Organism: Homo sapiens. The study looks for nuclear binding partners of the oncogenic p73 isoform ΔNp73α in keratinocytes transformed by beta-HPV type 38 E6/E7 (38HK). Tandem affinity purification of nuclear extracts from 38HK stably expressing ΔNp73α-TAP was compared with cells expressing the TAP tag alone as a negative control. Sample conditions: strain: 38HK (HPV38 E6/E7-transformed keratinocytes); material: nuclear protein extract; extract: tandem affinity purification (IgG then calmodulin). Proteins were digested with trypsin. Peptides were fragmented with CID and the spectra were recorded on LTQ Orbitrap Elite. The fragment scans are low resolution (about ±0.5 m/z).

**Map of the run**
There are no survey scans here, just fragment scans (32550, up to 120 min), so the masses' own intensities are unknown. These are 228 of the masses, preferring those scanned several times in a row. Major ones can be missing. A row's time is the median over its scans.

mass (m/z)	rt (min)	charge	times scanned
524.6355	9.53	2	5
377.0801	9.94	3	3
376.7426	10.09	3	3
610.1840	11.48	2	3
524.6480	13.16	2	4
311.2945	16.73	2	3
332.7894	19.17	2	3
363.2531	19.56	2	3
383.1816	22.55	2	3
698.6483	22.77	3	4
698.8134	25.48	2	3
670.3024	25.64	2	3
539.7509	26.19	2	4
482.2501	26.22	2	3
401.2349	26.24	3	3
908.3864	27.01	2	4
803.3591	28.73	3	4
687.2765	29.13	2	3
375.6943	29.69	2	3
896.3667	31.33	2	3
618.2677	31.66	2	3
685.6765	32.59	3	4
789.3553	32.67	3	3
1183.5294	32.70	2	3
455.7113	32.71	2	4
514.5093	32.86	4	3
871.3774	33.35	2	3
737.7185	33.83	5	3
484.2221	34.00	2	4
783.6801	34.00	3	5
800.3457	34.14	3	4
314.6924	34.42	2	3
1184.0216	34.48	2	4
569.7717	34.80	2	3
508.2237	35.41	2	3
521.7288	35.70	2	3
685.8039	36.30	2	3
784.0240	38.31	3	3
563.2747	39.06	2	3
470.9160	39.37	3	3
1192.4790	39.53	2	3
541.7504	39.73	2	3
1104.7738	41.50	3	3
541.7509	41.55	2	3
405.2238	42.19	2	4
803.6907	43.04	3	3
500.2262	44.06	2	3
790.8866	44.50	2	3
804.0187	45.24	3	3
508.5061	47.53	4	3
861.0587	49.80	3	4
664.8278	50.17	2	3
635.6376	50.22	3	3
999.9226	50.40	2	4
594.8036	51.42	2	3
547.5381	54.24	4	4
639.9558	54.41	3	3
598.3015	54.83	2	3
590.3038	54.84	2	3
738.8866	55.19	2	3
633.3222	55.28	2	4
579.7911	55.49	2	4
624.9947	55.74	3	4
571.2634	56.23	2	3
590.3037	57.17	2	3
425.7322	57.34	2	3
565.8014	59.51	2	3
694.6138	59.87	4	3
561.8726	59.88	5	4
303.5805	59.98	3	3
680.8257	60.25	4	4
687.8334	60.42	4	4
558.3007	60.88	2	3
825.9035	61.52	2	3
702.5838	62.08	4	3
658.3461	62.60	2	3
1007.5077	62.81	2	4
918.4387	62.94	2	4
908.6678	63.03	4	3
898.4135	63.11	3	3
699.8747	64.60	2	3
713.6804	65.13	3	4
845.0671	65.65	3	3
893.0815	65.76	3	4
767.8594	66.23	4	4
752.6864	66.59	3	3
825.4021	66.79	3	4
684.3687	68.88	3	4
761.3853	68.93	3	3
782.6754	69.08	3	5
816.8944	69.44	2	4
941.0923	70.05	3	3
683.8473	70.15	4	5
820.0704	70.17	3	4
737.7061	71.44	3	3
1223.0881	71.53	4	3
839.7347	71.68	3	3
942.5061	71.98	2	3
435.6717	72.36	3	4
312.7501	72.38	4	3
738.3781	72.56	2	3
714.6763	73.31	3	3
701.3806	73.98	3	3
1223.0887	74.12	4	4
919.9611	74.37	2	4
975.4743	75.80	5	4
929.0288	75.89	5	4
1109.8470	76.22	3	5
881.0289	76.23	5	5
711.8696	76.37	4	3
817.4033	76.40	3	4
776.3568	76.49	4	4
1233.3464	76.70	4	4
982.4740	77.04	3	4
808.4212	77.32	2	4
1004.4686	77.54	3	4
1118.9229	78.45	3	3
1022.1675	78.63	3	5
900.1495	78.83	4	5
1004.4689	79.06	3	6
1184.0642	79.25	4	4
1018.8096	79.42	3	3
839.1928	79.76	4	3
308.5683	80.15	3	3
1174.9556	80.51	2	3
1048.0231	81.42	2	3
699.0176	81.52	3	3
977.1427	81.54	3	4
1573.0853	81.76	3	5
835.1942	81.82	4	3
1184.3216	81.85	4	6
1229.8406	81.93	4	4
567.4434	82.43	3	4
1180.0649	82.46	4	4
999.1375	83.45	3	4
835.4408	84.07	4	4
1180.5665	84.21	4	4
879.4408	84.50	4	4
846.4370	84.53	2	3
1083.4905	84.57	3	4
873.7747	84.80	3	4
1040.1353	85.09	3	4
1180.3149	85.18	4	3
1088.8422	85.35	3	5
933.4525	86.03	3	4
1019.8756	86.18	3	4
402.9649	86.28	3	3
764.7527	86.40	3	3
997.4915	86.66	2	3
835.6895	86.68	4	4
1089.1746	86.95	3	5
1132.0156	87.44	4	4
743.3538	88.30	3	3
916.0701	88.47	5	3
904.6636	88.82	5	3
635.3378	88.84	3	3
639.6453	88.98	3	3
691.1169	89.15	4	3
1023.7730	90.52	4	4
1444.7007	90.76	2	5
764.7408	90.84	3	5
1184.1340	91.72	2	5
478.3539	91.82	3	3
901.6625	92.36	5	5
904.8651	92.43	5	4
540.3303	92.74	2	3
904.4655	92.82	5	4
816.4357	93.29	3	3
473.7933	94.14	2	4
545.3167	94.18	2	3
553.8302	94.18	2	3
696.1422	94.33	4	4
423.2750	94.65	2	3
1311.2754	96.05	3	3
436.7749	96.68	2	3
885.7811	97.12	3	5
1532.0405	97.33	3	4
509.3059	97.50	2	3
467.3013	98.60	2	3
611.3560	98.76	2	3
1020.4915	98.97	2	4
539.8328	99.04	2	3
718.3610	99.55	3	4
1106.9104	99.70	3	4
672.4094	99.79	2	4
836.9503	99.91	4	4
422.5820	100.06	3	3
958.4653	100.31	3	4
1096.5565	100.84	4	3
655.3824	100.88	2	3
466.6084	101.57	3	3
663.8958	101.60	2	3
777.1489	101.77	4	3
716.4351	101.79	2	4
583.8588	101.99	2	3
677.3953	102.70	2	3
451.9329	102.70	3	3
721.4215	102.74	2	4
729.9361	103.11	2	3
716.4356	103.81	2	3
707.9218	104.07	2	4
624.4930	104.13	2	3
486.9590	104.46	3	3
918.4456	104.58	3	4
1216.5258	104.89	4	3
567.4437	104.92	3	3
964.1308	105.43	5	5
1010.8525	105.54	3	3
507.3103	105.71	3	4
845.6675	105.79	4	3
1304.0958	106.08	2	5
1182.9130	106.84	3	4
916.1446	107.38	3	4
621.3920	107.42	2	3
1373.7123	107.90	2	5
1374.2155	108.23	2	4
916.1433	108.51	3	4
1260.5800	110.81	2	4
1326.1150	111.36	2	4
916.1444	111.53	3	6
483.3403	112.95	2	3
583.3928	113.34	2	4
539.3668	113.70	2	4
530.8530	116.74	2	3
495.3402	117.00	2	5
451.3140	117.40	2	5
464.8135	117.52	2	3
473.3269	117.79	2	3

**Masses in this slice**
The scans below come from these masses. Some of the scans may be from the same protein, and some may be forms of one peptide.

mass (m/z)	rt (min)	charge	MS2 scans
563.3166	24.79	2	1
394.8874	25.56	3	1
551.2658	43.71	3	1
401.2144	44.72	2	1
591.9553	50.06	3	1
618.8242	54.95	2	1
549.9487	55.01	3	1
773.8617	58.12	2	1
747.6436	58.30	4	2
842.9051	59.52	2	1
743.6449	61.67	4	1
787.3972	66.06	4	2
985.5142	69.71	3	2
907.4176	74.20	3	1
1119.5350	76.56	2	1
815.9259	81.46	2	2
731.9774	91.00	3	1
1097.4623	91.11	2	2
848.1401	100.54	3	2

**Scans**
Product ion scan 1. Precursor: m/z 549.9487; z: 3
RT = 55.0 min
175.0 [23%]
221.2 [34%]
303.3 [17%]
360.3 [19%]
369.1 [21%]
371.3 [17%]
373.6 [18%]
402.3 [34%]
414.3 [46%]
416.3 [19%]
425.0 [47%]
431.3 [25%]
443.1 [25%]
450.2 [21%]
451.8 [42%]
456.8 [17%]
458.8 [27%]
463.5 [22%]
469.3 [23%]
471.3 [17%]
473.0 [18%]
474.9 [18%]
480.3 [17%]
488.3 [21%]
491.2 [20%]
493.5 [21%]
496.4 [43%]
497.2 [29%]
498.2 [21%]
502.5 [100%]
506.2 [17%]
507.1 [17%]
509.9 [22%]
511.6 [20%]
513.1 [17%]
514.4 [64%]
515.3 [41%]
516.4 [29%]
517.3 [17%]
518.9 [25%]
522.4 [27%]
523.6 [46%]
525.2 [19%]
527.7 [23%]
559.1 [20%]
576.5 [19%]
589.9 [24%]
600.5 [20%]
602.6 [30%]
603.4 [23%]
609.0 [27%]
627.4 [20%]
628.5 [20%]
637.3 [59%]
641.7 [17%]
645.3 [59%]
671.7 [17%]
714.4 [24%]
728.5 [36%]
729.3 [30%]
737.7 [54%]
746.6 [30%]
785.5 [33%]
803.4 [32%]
Annotation:
* 175.0 = b2 or y1
* 303.3 = y2
* 360.3 = b4
* 402.3 = y8++
* 414.3 = b9-H2O++ or b5-NH3
* 416.3 = y3
* 431.3 = b5
* 451.8 = b10++
* 458.8 = y9++
* 480.3 = b11++
* 502.5 = y10++
* 559.1 = y11++
* 602.6 = y5
* 627.4 = b7-H2O
* 645.3 = b7 or y13++
* 737.7 = y15++ or b16++
* 746.6 = y7
* 803.4 = y8
Peptide: SSNAATISIGGSGELQR
Confidence in the match: secure
Protein: Tumor protein p73 (TP73, O15350)

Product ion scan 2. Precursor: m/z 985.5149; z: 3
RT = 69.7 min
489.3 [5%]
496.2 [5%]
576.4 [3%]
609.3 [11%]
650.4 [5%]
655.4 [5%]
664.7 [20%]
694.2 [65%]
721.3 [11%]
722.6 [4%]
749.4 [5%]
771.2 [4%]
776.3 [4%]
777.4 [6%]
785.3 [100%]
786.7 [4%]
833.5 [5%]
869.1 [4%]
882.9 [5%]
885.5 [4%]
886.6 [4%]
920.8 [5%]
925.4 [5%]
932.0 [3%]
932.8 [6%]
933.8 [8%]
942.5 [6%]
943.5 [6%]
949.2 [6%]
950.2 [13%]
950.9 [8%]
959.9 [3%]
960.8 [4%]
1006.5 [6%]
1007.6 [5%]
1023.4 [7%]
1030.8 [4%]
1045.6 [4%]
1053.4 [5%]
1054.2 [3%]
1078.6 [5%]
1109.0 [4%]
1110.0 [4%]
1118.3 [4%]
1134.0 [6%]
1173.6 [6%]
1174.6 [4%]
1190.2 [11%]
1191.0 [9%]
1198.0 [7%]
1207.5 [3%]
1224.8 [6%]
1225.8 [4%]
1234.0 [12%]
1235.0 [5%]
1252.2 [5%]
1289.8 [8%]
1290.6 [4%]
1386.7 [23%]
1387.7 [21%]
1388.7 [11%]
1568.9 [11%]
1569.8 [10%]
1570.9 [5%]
Annotation:
* 489.3 = y4
* 496.2 = b4
* 576.4 = y5
* 609.3 = b5
* 664.7 = b11++
* 694.2 = y13++
* 721.3 = b12++
* 722.6 = b6
* 785.3 = b13++
* 882.9 = y16++
* 885.5 = y8
* 942.5 = y9
* 1006.5 = b8
* 1053.4 = y19++
* 1190.2 = b21++
* 1234.0 = b22++
* 1289.8 = y12
* 1386.7 = y13
* 1387.7 = y13 13C
* 1568.9 = b13
* 1569.8 = b13 13C
Peptide: [-17.0265]-QQQQLLQRPSHLQPPSYGPVLSPMNK
Confidence in the match: secure
Protein: Tumor protein p73 (TP73, O15350)

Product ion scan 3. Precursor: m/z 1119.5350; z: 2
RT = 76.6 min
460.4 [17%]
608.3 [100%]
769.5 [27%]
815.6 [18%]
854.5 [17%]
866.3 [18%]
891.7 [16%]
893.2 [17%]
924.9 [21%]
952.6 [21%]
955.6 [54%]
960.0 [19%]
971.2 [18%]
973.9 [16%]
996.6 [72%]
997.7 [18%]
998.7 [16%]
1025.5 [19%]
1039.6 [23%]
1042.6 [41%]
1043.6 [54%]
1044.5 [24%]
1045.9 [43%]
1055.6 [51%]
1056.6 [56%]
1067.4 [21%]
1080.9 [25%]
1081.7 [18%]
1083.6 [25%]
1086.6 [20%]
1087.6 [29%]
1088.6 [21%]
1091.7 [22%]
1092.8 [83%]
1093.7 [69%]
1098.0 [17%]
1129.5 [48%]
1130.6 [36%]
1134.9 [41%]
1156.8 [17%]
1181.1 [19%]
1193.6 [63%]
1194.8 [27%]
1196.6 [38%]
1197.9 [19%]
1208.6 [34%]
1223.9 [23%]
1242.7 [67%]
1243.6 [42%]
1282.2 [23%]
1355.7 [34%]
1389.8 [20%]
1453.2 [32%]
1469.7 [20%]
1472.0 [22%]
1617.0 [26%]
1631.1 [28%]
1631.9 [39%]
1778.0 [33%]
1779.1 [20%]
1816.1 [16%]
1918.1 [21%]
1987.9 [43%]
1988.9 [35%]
Annotation:
* 608.3 = y5
* 769.5 = b7
* 854.5 = y7
* 866.3 = b8-NH3
* 955.6 = y8
* 996.6 = b9
* 997.7 = b9 13C
* 1025.5 = y9-NH3
* 1042.6 = y9
* 1091.7 = b10-H2O
* 1129.5 = y10
* 1130.6 = y10 13C
* 1196.6 = b11
* 1242.7 = y11
* 1243.6 = y11 13C
* 1355.7 = y12
* 1469.7 = y13
* 1987.9 = y18
* 1988.9 = y18 13C
Peptide: HLATAQFNLLSSTMDQMSSR
Confidence in the match: secure
Protein: a variant or close relative of Tumor protein p73 (TP73, O15350)

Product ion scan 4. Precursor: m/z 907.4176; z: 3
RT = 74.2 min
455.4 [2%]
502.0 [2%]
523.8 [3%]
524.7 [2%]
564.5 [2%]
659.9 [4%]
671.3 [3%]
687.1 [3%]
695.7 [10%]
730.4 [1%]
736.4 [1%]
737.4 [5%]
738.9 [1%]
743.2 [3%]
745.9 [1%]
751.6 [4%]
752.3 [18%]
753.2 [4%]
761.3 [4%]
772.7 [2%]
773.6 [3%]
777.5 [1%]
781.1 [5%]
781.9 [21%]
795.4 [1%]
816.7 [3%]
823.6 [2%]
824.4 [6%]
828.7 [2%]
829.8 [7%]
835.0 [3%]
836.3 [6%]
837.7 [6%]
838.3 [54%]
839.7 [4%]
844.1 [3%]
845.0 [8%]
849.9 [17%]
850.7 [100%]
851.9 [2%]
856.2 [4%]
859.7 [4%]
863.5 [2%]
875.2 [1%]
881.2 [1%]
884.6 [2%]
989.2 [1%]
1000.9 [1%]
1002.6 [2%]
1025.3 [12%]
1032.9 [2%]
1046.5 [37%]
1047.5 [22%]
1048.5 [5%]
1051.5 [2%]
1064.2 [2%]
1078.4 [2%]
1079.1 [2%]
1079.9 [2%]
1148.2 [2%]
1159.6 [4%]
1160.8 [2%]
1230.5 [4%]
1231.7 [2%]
Annotation: nothing assigned
Peptide: unassigned

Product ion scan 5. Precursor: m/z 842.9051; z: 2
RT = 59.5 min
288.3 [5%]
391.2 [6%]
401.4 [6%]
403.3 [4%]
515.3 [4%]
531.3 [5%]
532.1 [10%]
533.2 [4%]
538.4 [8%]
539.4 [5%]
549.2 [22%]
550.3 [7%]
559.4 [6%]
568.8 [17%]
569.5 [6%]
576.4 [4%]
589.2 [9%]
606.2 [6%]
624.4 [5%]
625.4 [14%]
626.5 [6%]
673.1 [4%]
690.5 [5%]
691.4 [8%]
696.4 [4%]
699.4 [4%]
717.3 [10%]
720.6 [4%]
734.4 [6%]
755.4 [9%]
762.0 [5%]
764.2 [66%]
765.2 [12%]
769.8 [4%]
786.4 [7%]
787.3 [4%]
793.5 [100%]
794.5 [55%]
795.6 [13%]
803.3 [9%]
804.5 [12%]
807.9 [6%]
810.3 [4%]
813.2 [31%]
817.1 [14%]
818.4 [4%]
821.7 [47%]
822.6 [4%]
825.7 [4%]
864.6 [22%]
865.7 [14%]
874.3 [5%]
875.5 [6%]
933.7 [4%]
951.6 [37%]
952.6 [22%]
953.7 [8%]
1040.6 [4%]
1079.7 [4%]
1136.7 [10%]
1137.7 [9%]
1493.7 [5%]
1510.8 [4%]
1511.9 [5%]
Annotation:
* 288.3 = y2
* 401.4 = y3
* 403.3 = b3-NH3
* 531.3 = b4-H2O
* 538.4 = y4
* 549.2 = b4
* 550.3 = b4 13C
* 568.8 = y11++
* 589.2 = b5-NH3
* 606.2 = b5
* 625.4 = y5
* 626.5 = y5 13C
* 696.4 = y6
* 717.3 = b6-NH3
* 734.4 = b6
* 764.2 = y14++
* 793.5 = y7
* 794.5 = y7 13C
* 803.3 = b7-H2O
* 864.6 = y8
* 865.7 = y8 13C
* 874.3 = b8-H2O
* 875.5 = b8-NH3
* 951.6 = y9
* 952.6 = y9 13C
* 1079.7 = y10
* 1136.7 = y11
* 1137.7 = y11 13C
* 1493.7 = b14-NH3
* 1510.8 = b14
* 1511.9 = b14 13C
Peptide: [+43.0058]-DFNEGQSAPASHLIR
Confidence in the match: favoured
Protein: Tumor protein p73 (TP73, O15350), if the peptide is right

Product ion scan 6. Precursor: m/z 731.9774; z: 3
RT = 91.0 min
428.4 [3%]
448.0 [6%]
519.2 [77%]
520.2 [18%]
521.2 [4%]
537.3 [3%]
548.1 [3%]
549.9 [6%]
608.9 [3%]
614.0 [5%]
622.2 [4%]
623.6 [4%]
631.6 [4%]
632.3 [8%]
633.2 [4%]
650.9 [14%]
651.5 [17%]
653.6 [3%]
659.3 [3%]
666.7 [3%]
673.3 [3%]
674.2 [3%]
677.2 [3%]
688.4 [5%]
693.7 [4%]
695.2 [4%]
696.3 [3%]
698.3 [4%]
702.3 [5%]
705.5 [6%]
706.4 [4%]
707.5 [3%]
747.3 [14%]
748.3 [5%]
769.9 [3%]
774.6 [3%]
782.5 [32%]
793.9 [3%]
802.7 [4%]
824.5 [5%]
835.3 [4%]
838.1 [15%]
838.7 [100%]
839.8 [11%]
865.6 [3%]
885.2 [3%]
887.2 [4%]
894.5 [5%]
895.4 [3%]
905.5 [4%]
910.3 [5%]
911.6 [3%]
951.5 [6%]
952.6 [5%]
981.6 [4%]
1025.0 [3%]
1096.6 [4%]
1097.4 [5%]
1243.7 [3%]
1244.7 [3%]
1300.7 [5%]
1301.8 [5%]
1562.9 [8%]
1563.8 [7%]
Annotation:
* 519.2 = y4
* 520.2 = y4 13C
* 632.3 = y5
* 633.2 = y5 13C
* 650.9 = b14++
* 747.3 = y6
* 748.3 = y6 13C
* 838.7 = b17++
* 894.5 = y7
* 895.4 = y7 13C
* 910.3 = b10
* 951.5 = y8
* 952.6 = y8 13C
* 981.6 = b11
* 1096.6 = b12
* 1243.7 = b13
* 1244.7 = b13 13C
* 1300.7 = b14
* 1301.8 = b14 13C
* 1562.9 = b16
* 1563.8 = b16 13C
Peptide: GGPGGGPDEWADFGFDLPDC[+57.0215]K
Confidence in the match: probable
Protein: Tumor protein p73 (TP73, O15350)

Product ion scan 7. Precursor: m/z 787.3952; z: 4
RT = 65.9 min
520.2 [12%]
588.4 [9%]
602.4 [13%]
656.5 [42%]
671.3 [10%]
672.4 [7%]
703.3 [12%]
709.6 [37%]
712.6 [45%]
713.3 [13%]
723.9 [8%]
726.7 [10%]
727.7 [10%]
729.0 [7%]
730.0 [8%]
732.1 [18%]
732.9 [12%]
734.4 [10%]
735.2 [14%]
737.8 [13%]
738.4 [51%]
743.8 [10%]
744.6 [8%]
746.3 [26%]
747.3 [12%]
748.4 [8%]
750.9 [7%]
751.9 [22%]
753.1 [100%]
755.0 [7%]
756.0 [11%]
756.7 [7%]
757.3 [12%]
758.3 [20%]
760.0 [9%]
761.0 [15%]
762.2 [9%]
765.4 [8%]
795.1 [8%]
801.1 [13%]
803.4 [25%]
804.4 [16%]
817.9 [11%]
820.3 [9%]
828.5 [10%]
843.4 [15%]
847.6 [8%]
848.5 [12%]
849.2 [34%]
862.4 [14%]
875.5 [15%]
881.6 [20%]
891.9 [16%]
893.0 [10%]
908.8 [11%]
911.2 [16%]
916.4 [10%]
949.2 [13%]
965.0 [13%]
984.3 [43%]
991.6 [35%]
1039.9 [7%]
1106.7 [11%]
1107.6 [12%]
Annotation:
* 602.4 = y5
* 746.3 = y7
* 747.3 = y7 13C
* 803.4 = y8
* 804.4 = y8 13C
* 849.2 = y25+++ or b25+++
* 916.4 = y9
* 965.0 = b18++
* 991.6 = b29+++
Peptide: QGHDYSTAQQLLRSSNAATISIGGSGELQR selected as M+1
Confidence in the match: favoured
Protein: Tumor protein p73 (TP73, O15350), if the peptide is right

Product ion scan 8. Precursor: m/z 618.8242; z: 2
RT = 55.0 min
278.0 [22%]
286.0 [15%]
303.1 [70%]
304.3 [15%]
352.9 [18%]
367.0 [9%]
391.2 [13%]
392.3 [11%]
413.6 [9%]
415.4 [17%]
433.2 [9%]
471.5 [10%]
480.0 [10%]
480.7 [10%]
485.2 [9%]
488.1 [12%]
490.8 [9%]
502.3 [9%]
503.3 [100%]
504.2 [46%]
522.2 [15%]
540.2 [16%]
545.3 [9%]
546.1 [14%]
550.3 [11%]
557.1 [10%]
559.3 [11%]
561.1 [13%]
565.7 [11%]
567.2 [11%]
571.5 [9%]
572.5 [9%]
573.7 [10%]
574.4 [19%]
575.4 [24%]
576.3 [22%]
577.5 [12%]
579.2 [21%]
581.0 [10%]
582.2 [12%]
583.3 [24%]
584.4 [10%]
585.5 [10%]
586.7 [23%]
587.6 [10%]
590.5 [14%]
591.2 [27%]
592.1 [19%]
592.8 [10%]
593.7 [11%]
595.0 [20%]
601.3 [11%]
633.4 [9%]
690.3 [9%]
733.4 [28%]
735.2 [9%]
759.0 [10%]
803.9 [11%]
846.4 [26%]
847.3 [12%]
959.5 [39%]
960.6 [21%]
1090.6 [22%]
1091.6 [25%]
Annotation:
* 278.0 = y2
* 303.1 = b5++
* 391.2 = y3
* 503.3 = y8-H2O++
* 590.5 = y9++
* 633.4 = y5
* 733.4 = b6
* 846.4 = b7
* 847.3 = b7 13C
* 959.5 = b8
* 960.6 = b8 13C
* 1090.6 = b9
Peptide: GRENFEILMK
Confidence in the match: secure
Protein: Tumor protein p73 (TP73, O15350)

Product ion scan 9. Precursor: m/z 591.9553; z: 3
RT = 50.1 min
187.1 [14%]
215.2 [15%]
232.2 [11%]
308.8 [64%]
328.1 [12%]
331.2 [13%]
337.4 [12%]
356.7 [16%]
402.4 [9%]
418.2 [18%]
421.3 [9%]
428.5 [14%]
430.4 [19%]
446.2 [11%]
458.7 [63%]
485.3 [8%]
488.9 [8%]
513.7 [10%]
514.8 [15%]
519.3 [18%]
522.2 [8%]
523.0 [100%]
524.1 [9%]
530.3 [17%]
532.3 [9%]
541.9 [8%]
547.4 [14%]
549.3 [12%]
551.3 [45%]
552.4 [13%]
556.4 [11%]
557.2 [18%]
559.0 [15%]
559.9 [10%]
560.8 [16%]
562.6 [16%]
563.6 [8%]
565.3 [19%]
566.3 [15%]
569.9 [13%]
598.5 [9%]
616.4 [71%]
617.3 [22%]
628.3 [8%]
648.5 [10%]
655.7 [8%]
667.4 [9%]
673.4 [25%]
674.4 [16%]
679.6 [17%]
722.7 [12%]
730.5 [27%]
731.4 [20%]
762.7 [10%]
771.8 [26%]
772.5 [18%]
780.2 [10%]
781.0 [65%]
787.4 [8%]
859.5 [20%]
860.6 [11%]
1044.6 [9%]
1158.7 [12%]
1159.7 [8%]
Annotation:
* 187.1 = a2
* 232.2 = y2
* 308.8 = y6++
* 331.2 = y3
* 337.4 = y7++
* 418.2 = y4
* 430.4 = y9++
* 458.7 = b8++
* 519.3 = y5
* 523.0 = b9++
* 551.3 = b10++
* 616.4 = y6
* 617.3 = y6 13C
* 628.3 = b12++
* 673.4 = y7
* 722.7 = b14++
* 730.5 = y8
* 859.5 = y9
* 860.6 = y9 13C
* 1044.6 = b9
* 1158.7 = b11
* 1159.7 = b11 13C
Peptide: DVGRPNFEEGGPTSVGR
Confidence in the match: secure
Protein: GRB10-interacting GYF protein 2 (GIGYF2, Q6Y7W6)

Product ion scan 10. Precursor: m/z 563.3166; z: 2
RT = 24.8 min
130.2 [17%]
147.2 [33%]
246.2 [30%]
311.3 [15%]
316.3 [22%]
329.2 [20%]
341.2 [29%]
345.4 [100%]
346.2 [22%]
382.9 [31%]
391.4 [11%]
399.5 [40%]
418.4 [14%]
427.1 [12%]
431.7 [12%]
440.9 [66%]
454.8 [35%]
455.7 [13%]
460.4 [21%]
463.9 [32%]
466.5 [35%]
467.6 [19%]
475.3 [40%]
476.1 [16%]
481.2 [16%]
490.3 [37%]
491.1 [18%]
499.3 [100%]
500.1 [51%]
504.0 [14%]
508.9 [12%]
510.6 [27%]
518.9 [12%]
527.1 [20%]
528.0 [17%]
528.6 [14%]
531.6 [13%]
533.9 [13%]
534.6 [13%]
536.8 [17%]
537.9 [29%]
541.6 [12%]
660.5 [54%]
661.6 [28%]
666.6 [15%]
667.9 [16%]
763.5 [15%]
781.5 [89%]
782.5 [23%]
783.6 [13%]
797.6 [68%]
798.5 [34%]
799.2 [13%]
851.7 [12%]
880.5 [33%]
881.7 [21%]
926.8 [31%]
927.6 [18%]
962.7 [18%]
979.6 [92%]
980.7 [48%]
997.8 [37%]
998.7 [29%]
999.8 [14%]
Annotation:
* 130.2 = y1-NH3
* 147.2 = y1
* 246.2 = y2
* 311.3 = b3-H2O
* 329.2 = b3
* 345.4 = y3
* 399.5 = y7++
* 440.9 = b8++
* 460.4 = y4
* 463.9 = y8++
* 466.5 = b4
* 499.3 = y9++
* 660.5 = y6
* 661.6 = y6 13C
* 666.6 = b6
* 763.5 = b7-H2O
* 781.5 = b7
* 782.5 = b7 13C
* 797.6 = y7
* 798.5 = y7 13C
* 880.5 = b8
* 881.7 = b8 13C
* 926.8 = y8
* 927.6 = y8 13C
* 979.6 = b9
* 980.7 = b9 13C
* 997.8 = y9
* 998.7 = y9 13C
Peptide: KAEHVTDVVK
Confidence in the match: secure
Protein: Tumor protein p73 (TP73, O15350)

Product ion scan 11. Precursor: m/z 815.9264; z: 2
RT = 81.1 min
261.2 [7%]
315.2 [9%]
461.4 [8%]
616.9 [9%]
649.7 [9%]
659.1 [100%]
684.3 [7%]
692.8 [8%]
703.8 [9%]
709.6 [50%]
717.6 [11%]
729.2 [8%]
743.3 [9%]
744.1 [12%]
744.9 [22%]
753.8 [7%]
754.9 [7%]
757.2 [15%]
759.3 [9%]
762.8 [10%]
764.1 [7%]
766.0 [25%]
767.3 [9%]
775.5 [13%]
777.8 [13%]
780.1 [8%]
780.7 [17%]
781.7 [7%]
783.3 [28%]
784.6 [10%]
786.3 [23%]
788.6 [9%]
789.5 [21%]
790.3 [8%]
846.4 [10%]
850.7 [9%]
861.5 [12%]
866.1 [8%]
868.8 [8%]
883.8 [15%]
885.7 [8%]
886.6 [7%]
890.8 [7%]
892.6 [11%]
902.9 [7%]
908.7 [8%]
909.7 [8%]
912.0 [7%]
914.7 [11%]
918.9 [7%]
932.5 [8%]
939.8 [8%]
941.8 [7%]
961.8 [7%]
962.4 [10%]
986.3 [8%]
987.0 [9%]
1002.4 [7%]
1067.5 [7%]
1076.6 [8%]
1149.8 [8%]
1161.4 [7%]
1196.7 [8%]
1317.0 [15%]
Annotation:
* 261.2 = y3
* 315.2 = b3
* 461.4 = y5
* 659.1 = y14++
* 709.6 = y15++
* 717.6 = b7
* 784.6 = y9-NH3
* 914.7 = y10
* 1317.0 = y14
Peptide: [+43.0058]-GLTPTGM[+15.9949]LPSGVLSGGK
Confidence in the match: outside chance
Protein: Protein phosphatase 3 catalytic subunit alpha (PPP3CA, Q08209), if the peptide is right

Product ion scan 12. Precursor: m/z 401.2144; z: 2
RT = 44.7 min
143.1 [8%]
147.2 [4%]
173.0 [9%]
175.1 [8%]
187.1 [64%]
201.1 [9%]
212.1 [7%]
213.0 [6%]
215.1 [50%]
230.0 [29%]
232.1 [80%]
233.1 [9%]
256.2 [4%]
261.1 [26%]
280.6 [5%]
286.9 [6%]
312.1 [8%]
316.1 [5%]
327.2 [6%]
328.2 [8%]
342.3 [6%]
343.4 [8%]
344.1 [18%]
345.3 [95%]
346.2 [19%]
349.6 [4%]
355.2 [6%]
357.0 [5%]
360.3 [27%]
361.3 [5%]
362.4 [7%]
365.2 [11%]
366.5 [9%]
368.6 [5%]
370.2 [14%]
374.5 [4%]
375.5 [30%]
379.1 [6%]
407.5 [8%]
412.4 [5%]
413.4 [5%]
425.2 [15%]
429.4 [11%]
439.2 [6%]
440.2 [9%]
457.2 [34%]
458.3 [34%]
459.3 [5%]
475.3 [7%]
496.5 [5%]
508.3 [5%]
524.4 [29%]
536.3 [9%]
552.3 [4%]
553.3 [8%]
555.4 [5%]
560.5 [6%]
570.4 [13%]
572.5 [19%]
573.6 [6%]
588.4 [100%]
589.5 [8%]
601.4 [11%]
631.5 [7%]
Annotation:
* 175.1 = y1
* 212.1 = b2-H2O
* 215.1 = y2-NH3
* 230.0 = b2
* 232.1 = y2
* 316.1 = a3
* 328.2 = y3-NH3
* 344.1 = b3
* 345.3 = y3
* 439.2 = b4-H2O
* 440.2 = b4-NH3
* 457.2 = b4
* 458.3 = y4
* 459.3 = y4 13C
* 552.3 = b5-H2O
* 553.3 = b5-NH3
* 570.4 = b5
* 572.5 = y5
* 573.6 = y5 13C
Peptide: DNNLLGR
Confidence in the match: probable
Protein: Heat shock 70 kDa protein 1A (HSPA1A, P0DMV8) (or a close relative)

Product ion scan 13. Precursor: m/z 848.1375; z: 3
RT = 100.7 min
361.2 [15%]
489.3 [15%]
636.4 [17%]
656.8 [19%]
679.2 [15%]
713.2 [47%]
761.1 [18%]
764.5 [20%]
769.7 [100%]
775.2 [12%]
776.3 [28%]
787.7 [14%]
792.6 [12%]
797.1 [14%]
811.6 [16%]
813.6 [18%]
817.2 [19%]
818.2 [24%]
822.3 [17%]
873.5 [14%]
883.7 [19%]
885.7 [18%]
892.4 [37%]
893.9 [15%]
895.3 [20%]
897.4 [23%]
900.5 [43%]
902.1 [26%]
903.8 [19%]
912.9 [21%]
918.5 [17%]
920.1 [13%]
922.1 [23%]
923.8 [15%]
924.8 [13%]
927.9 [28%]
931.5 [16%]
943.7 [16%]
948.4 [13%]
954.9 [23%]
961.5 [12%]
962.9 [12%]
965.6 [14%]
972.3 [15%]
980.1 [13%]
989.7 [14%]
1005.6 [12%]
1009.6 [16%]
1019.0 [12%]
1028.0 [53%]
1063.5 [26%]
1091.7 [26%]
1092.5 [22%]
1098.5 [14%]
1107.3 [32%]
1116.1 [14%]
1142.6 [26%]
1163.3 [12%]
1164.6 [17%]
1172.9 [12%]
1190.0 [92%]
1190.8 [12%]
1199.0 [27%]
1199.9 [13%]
Annotation:
* 361.2 = y3
* 489.3 = y4
* 636.4 = y5
* 713.2 = b13++
* 764.5 = y6
* 769.7 = b14++
* 892.4 = y7
* 900.5 = y15++
* 1005.6 = y8
* 1028.0 = b18++
* 1091.7 = b19++
* 1190.0 = b21-H2O++
Peptide: [+57.0215]-AALSSQQQQQLALLLQQFQTLK
Confidence in the match: outside chance
Protein: GRB10-interacting GYF protein 2 (GIGYF2, Q6Y7W6), if the peptide is right

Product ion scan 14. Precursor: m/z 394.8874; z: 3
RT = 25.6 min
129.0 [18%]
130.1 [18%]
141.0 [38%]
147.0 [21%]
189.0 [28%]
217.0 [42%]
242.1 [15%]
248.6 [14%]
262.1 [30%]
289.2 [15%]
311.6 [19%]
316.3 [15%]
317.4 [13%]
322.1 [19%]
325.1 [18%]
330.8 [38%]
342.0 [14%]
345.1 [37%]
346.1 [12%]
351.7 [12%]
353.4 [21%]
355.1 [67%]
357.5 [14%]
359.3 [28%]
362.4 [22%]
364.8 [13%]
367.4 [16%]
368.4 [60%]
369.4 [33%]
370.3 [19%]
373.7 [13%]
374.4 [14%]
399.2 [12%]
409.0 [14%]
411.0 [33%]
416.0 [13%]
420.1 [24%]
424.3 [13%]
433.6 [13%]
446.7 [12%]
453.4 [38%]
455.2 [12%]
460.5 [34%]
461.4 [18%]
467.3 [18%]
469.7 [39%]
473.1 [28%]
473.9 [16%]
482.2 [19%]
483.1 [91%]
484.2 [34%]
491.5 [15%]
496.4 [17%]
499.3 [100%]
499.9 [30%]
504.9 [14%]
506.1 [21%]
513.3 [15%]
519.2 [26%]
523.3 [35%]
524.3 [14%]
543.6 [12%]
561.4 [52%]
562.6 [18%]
Against scan 10, this peptide measures about 57.02 Da heavier. Recurring here: scan 10's y1, y3, y4 and y9++. Moved by the same mass, divided by the ion's charge: that scan's b4 to 523.3, b8++ to 469.7.
Annotation:
* 147.0 = y1
* 330.8 = y6++
* 345.1 = y3
* 362.4 = b6++
* 460.5 = y4
* 469.7 = b8++
* 499.3 = y9++
* 523.3 = b4
* 524.3 = b4 13C
* 561.4 = y5
Peptide: [+57.0215]-KAEHVTDVVK
Confidence in the match: favoured
Not ruled out: K[+57.0215]AEHVTDVVK (outside chance)
Positional isomers that this scan does not fully resolve.
Protein: Tumor protein p73 (TP73, O15350)

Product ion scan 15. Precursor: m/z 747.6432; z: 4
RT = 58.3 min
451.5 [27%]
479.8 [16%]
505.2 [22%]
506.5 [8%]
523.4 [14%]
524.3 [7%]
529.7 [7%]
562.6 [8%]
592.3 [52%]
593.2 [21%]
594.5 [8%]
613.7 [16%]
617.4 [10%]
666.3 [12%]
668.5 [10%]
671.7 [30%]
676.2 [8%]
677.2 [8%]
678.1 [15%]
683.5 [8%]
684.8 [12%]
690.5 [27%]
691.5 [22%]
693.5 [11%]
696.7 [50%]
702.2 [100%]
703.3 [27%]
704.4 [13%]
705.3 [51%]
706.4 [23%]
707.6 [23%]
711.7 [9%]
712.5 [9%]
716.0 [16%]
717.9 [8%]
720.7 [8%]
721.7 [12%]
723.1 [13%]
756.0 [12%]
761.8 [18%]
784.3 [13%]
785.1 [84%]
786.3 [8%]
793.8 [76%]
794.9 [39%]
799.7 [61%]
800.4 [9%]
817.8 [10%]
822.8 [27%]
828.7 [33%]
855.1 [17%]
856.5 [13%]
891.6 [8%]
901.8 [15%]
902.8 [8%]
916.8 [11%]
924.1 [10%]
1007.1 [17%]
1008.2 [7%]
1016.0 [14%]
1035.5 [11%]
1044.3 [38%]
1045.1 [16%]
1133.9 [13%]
Annotation:
* 451.5 = y8++
* 505.2 = y4
* 592.3 = y5
* 593.2 = y5 13C
* 594.5 = y16+++
* 696.7 = b18+++
* 702.2 = y13++
* 705.3 = y6
* 706.4 = y6 13C
* 793.8 = b13++
* 799.7 = b21+++
* 828.7 = b22+++
* 1044.3 = b18++
Peptide: QQQQLLQRPSHLQPPSYGPVLSPM[+15.9949]NK
Confidence in the match: probable
Protein: Tumor protein p73 (TP73, O15350)

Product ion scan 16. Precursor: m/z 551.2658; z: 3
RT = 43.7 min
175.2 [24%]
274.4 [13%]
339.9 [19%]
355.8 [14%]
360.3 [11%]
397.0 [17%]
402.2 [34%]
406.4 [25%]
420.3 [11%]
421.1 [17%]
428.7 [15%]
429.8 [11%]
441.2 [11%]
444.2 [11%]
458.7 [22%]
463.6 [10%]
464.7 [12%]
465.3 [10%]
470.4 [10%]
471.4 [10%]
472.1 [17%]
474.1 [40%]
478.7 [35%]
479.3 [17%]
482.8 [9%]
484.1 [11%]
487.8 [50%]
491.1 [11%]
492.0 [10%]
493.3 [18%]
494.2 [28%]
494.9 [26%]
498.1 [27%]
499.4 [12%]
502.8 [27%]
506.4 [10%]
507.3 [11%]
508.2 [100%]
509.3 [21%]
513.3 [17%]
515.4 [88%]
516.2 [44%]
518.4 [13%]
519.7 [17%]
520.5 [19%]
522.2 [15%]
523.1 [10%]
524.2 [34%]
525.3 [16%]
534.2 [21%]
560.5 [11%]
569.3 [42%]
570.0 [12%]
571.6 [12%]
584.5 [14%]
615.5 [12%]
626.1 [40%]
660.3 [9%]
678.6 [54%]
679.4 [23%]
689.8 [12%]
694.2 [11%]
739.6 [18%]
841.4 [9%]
Annotation:
* 175.2 = y1
* 274.4 = y2
* 355.8 = b6++
* 402.2 = y3
* 406.4 = b7++
* 472.1 = y7++
* 487.8 = b8++
* 515.4 = y4
* 569.3 = b9++
* 626.1 = b10++
* 678.6 = y5
* 679.4 = y5 13C
* 689.8 = b11++
* 739.6 = b12++ or y12-H2O++
* 841.4 = y6
Peptide: RHGDEDTYYLQVR
Confidence in the match: secure
Protein: Tumor protein p73 (TP73, O15350)

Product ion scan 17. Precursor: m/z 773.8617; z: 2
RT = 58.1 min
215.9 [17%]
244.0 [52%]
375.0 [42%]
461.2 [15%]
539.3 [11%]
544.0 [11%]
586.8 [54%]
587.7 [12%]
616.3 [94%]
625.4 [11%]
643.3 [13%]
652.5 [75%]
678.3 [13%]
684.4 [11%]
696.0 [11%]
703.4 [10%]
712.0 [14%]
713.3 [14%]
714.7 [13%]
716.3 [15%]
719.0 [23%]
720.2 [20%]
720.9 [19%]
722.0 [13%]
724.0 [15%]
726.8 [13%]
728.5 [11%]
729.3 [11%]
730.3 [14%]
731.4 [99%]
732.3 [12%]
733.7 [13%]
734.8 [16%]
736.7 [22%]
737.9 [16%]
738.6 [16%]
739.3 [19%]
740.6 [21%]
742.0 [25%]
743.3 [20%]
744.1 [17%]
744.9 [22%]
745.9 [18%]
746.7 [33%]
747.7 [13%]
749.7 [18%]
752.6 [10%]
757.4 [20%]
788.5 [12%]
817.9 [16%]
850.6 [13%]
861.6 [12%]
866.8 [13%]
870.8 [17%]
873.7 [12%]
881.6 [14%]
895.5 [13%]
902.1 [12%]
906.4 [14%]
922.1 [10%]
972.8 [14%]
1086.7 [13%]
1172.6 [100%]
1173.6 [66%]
Annotation:
* 215.9 = a2
* 244.0 = b2
* 375.0 = b3
* 461.2 = y4
* 586.8 = y11++
* 652.5 = y12++
* 1172.6 = y11
* 1173.6 = y11 13C
Peptide: [+57.0215]-DAMPSDANLNSINK
Confidence in the match: uncertain
Protein: Protein phosphatase 3 catalytic subunit alpha (PPP3CA, Q08209), if the peptide is right

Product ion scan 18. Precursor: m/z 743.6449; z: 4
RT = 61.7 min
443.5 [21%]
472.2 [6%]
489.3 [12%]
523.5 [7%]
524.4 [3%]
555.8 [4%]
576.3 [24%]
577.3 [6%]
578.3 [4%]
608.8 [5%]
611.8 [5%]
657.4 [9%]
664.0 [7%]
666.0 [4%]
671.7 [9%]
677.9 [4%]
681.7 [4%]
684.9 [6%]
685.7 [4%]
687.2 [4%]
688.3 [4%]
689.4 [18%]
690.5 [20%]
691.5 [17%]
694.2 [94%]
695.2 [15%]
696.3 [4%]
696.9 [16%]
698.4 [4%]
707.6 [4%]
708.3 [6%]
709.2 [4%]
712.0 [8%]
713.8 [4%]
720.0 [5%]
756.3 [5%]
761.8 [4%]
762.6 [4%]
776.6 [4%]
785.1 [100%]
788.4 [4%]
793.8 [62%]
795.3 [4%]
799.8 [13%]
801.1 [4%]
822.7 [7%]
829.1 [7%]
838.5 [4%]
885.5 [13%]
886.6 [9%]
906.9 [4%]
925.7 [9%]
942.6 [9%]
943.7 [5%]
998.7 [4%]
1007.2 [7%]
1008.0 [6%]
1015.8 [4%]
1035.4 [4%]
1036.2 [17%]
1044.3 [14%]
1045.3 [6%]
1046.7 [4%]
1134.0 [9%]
Relative to scan 15, this peptide measures about 15.99 Da lighter. Shared peaks include scan 15's b13++ and b21+++. Moved by the same mass, divided by the ion's charge: scan 15's y4 to 489.3, y5 to 576.3, y6 to 689.4, y8++ to 443.5, y13++ to 694.2.
Annotation:
* 443.5 = y8++
* 489.3 = y4
* 576.3 = y5
* 577.3 = y5 13C
* 689.4 = y6
* 694.2 = y13++
* 788.4 = y7
* 793.8 = b13++
* 799.8 = b21+++
* 885.5 = y8
* 886.6 = y8 13C
* 1044.3 = b18++ or y19-H2O++
Peptide: QQQQLLQRPSHLQPPSYGPVLSPMNK
Confidence in the match: probable
Protein: Tumor protein p73 (TP73, O15350)

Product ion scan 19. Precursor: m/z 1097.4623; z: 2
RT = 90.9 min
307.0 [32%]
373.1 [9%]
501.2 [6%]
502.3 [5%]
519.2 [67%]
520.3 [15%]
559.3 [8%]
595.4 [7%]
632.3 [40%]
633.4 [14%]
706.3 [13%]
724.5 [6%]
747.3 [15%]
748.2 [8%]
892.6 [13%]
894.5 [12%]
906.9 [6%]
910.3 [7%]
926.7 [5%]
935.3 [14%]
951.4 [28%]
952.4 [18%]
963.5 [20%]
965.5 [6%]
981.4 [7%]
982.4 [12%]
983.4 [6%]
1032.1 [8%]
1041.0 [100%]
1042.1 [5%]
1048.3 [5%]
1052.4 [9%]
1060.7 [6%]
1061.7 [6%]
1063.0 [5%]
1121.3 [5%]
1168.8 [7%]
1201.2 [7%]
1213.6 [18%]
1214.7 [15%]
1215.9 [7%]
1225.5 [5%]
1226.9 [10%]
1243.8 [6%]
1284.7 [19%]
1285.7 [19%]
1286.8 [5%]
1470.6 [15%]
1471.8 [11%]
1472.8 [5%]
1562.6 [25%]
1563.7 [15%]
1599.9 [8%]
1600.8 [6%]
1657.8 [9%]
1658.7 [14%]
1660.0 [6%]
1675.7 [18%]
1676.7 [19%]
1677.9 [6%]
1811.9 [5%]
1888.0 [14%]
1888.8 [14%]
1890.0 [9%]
Same neutral mass as scan 6, in a different charge state and at about the same time. The peaks in common include scan 6's b10, b11, b16, y4, y5, y6, y7 and y8.
Annotation:
* 307.0 = y2
* 501.2 = y4-H2O
* 519.2 = y4
* 520.3 = y4 13C
* 595.4 = b8
* 632.3 = y5
* 633.4 = y5 13C
* 706.3 = b9-H2O
* 747.3 = y6
* 748.2 = y6 13C
* 894.5 = y7
* 906.9 = y15++
* 910.3 = b10
* 935.3 = y16++
* 951.4 = y8
* 952.4 = y8 13C
* 963.5 = y17++ or b11-H2O
* 981.4 = b11
* 1213.6 = y10
* 1214.7 = y10 13C
* 1225.5 = b13-H2O
* 1284.7 = y11
* 1285.7 = y11 13C
* 1470.6 = y12
* 1471.8 = y12 13C
* 1562.6 = b16
* 1563.7 = b16 13C
* 1657.8 = b17-H2O
* 1658.7 = b17-NH3
* 1675.7 = b17
* 1676.7 = b17 13C
* 1811.9 = y15
* 1888.0 = b19
* 1888.8 = b19 13C
Peptide: GGPGGGPDEWADFGFDLPDC[+57.0215]K
Confidence in the match: secure
Protein: Tumor protein p73 (TP73, O15350)

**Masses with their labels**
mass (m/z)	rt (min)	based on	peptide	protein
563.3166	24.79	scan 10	KAEHVTDVVK	TP73
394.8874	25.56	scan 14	[+57.0215]-KAEHVTDVVK (site uncertain)	TP73
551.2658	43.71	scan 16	RHGDEDTYYLQVR	TP73
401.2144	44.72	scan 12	DNNLLGR	HSPA1A (or a close relative)
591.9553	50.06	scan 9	DVGRPNFEEGGPTSVGR	GIGYF2
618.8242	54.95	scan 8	GRENFEILMK	TP73
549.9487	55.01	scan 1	SSNAATISIGGSGELQR	TP73
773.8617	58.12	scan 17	[+57.0215]-DAMPSDANLNSINK (uncertain)	PPP3CA, if the peptide is right
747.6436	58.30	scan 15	QQQQLLQRPSHLQPPSYGPVLSPM[+15.9949]NK	TP73
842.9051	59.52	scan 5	[+43.0058]-DFNEGQSAPASHLIR (uncertain)	TP73, if the peptide is right
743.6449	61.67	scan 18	QQQQLLQRPSHLQPPSYGPVLSPMNK	TP73
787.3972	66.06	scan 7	QGHDYSTAQQLLRSSNAATISIGGSGELQR selected as M+1 (uncertain)	TP73, if the peptide is right
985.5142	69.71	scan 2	[-17.0265]-QQQQLLQRPSHLQPPSYGPVLSPMNK	TP73
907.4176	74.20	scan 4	no label	-
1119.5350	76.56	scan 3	HLATAQFNLLSSTMDQMSSR	a variant or close relative of TP73
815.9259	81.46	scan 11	[+43.0058]-GLTPTGM[+15.9949]LPSGVLSGGK (only a guess)	PPP3CA, if the peptide is right
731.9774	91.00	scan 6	GGPGGGPDEWADFGFDLPDC[+57.0215]K	TP73
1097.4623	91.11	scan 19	GGPGGGPDEWADFGFDLPDC[+57.0215]K	TP73
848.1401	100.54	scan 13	[+57.0215]-AALSSQQQQQLALLLQQFQTLK (only a guess)	GIGYF2, if the peptide is right

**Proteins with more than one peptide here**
- Scans 1, 2, 3, 6, 8, 10, 14, 15, 16, 18 and 19: 7 peptides of Tumor protein p73 (TP73, O15350) or of its close relatives. Scans 5 and 7 may belong here too.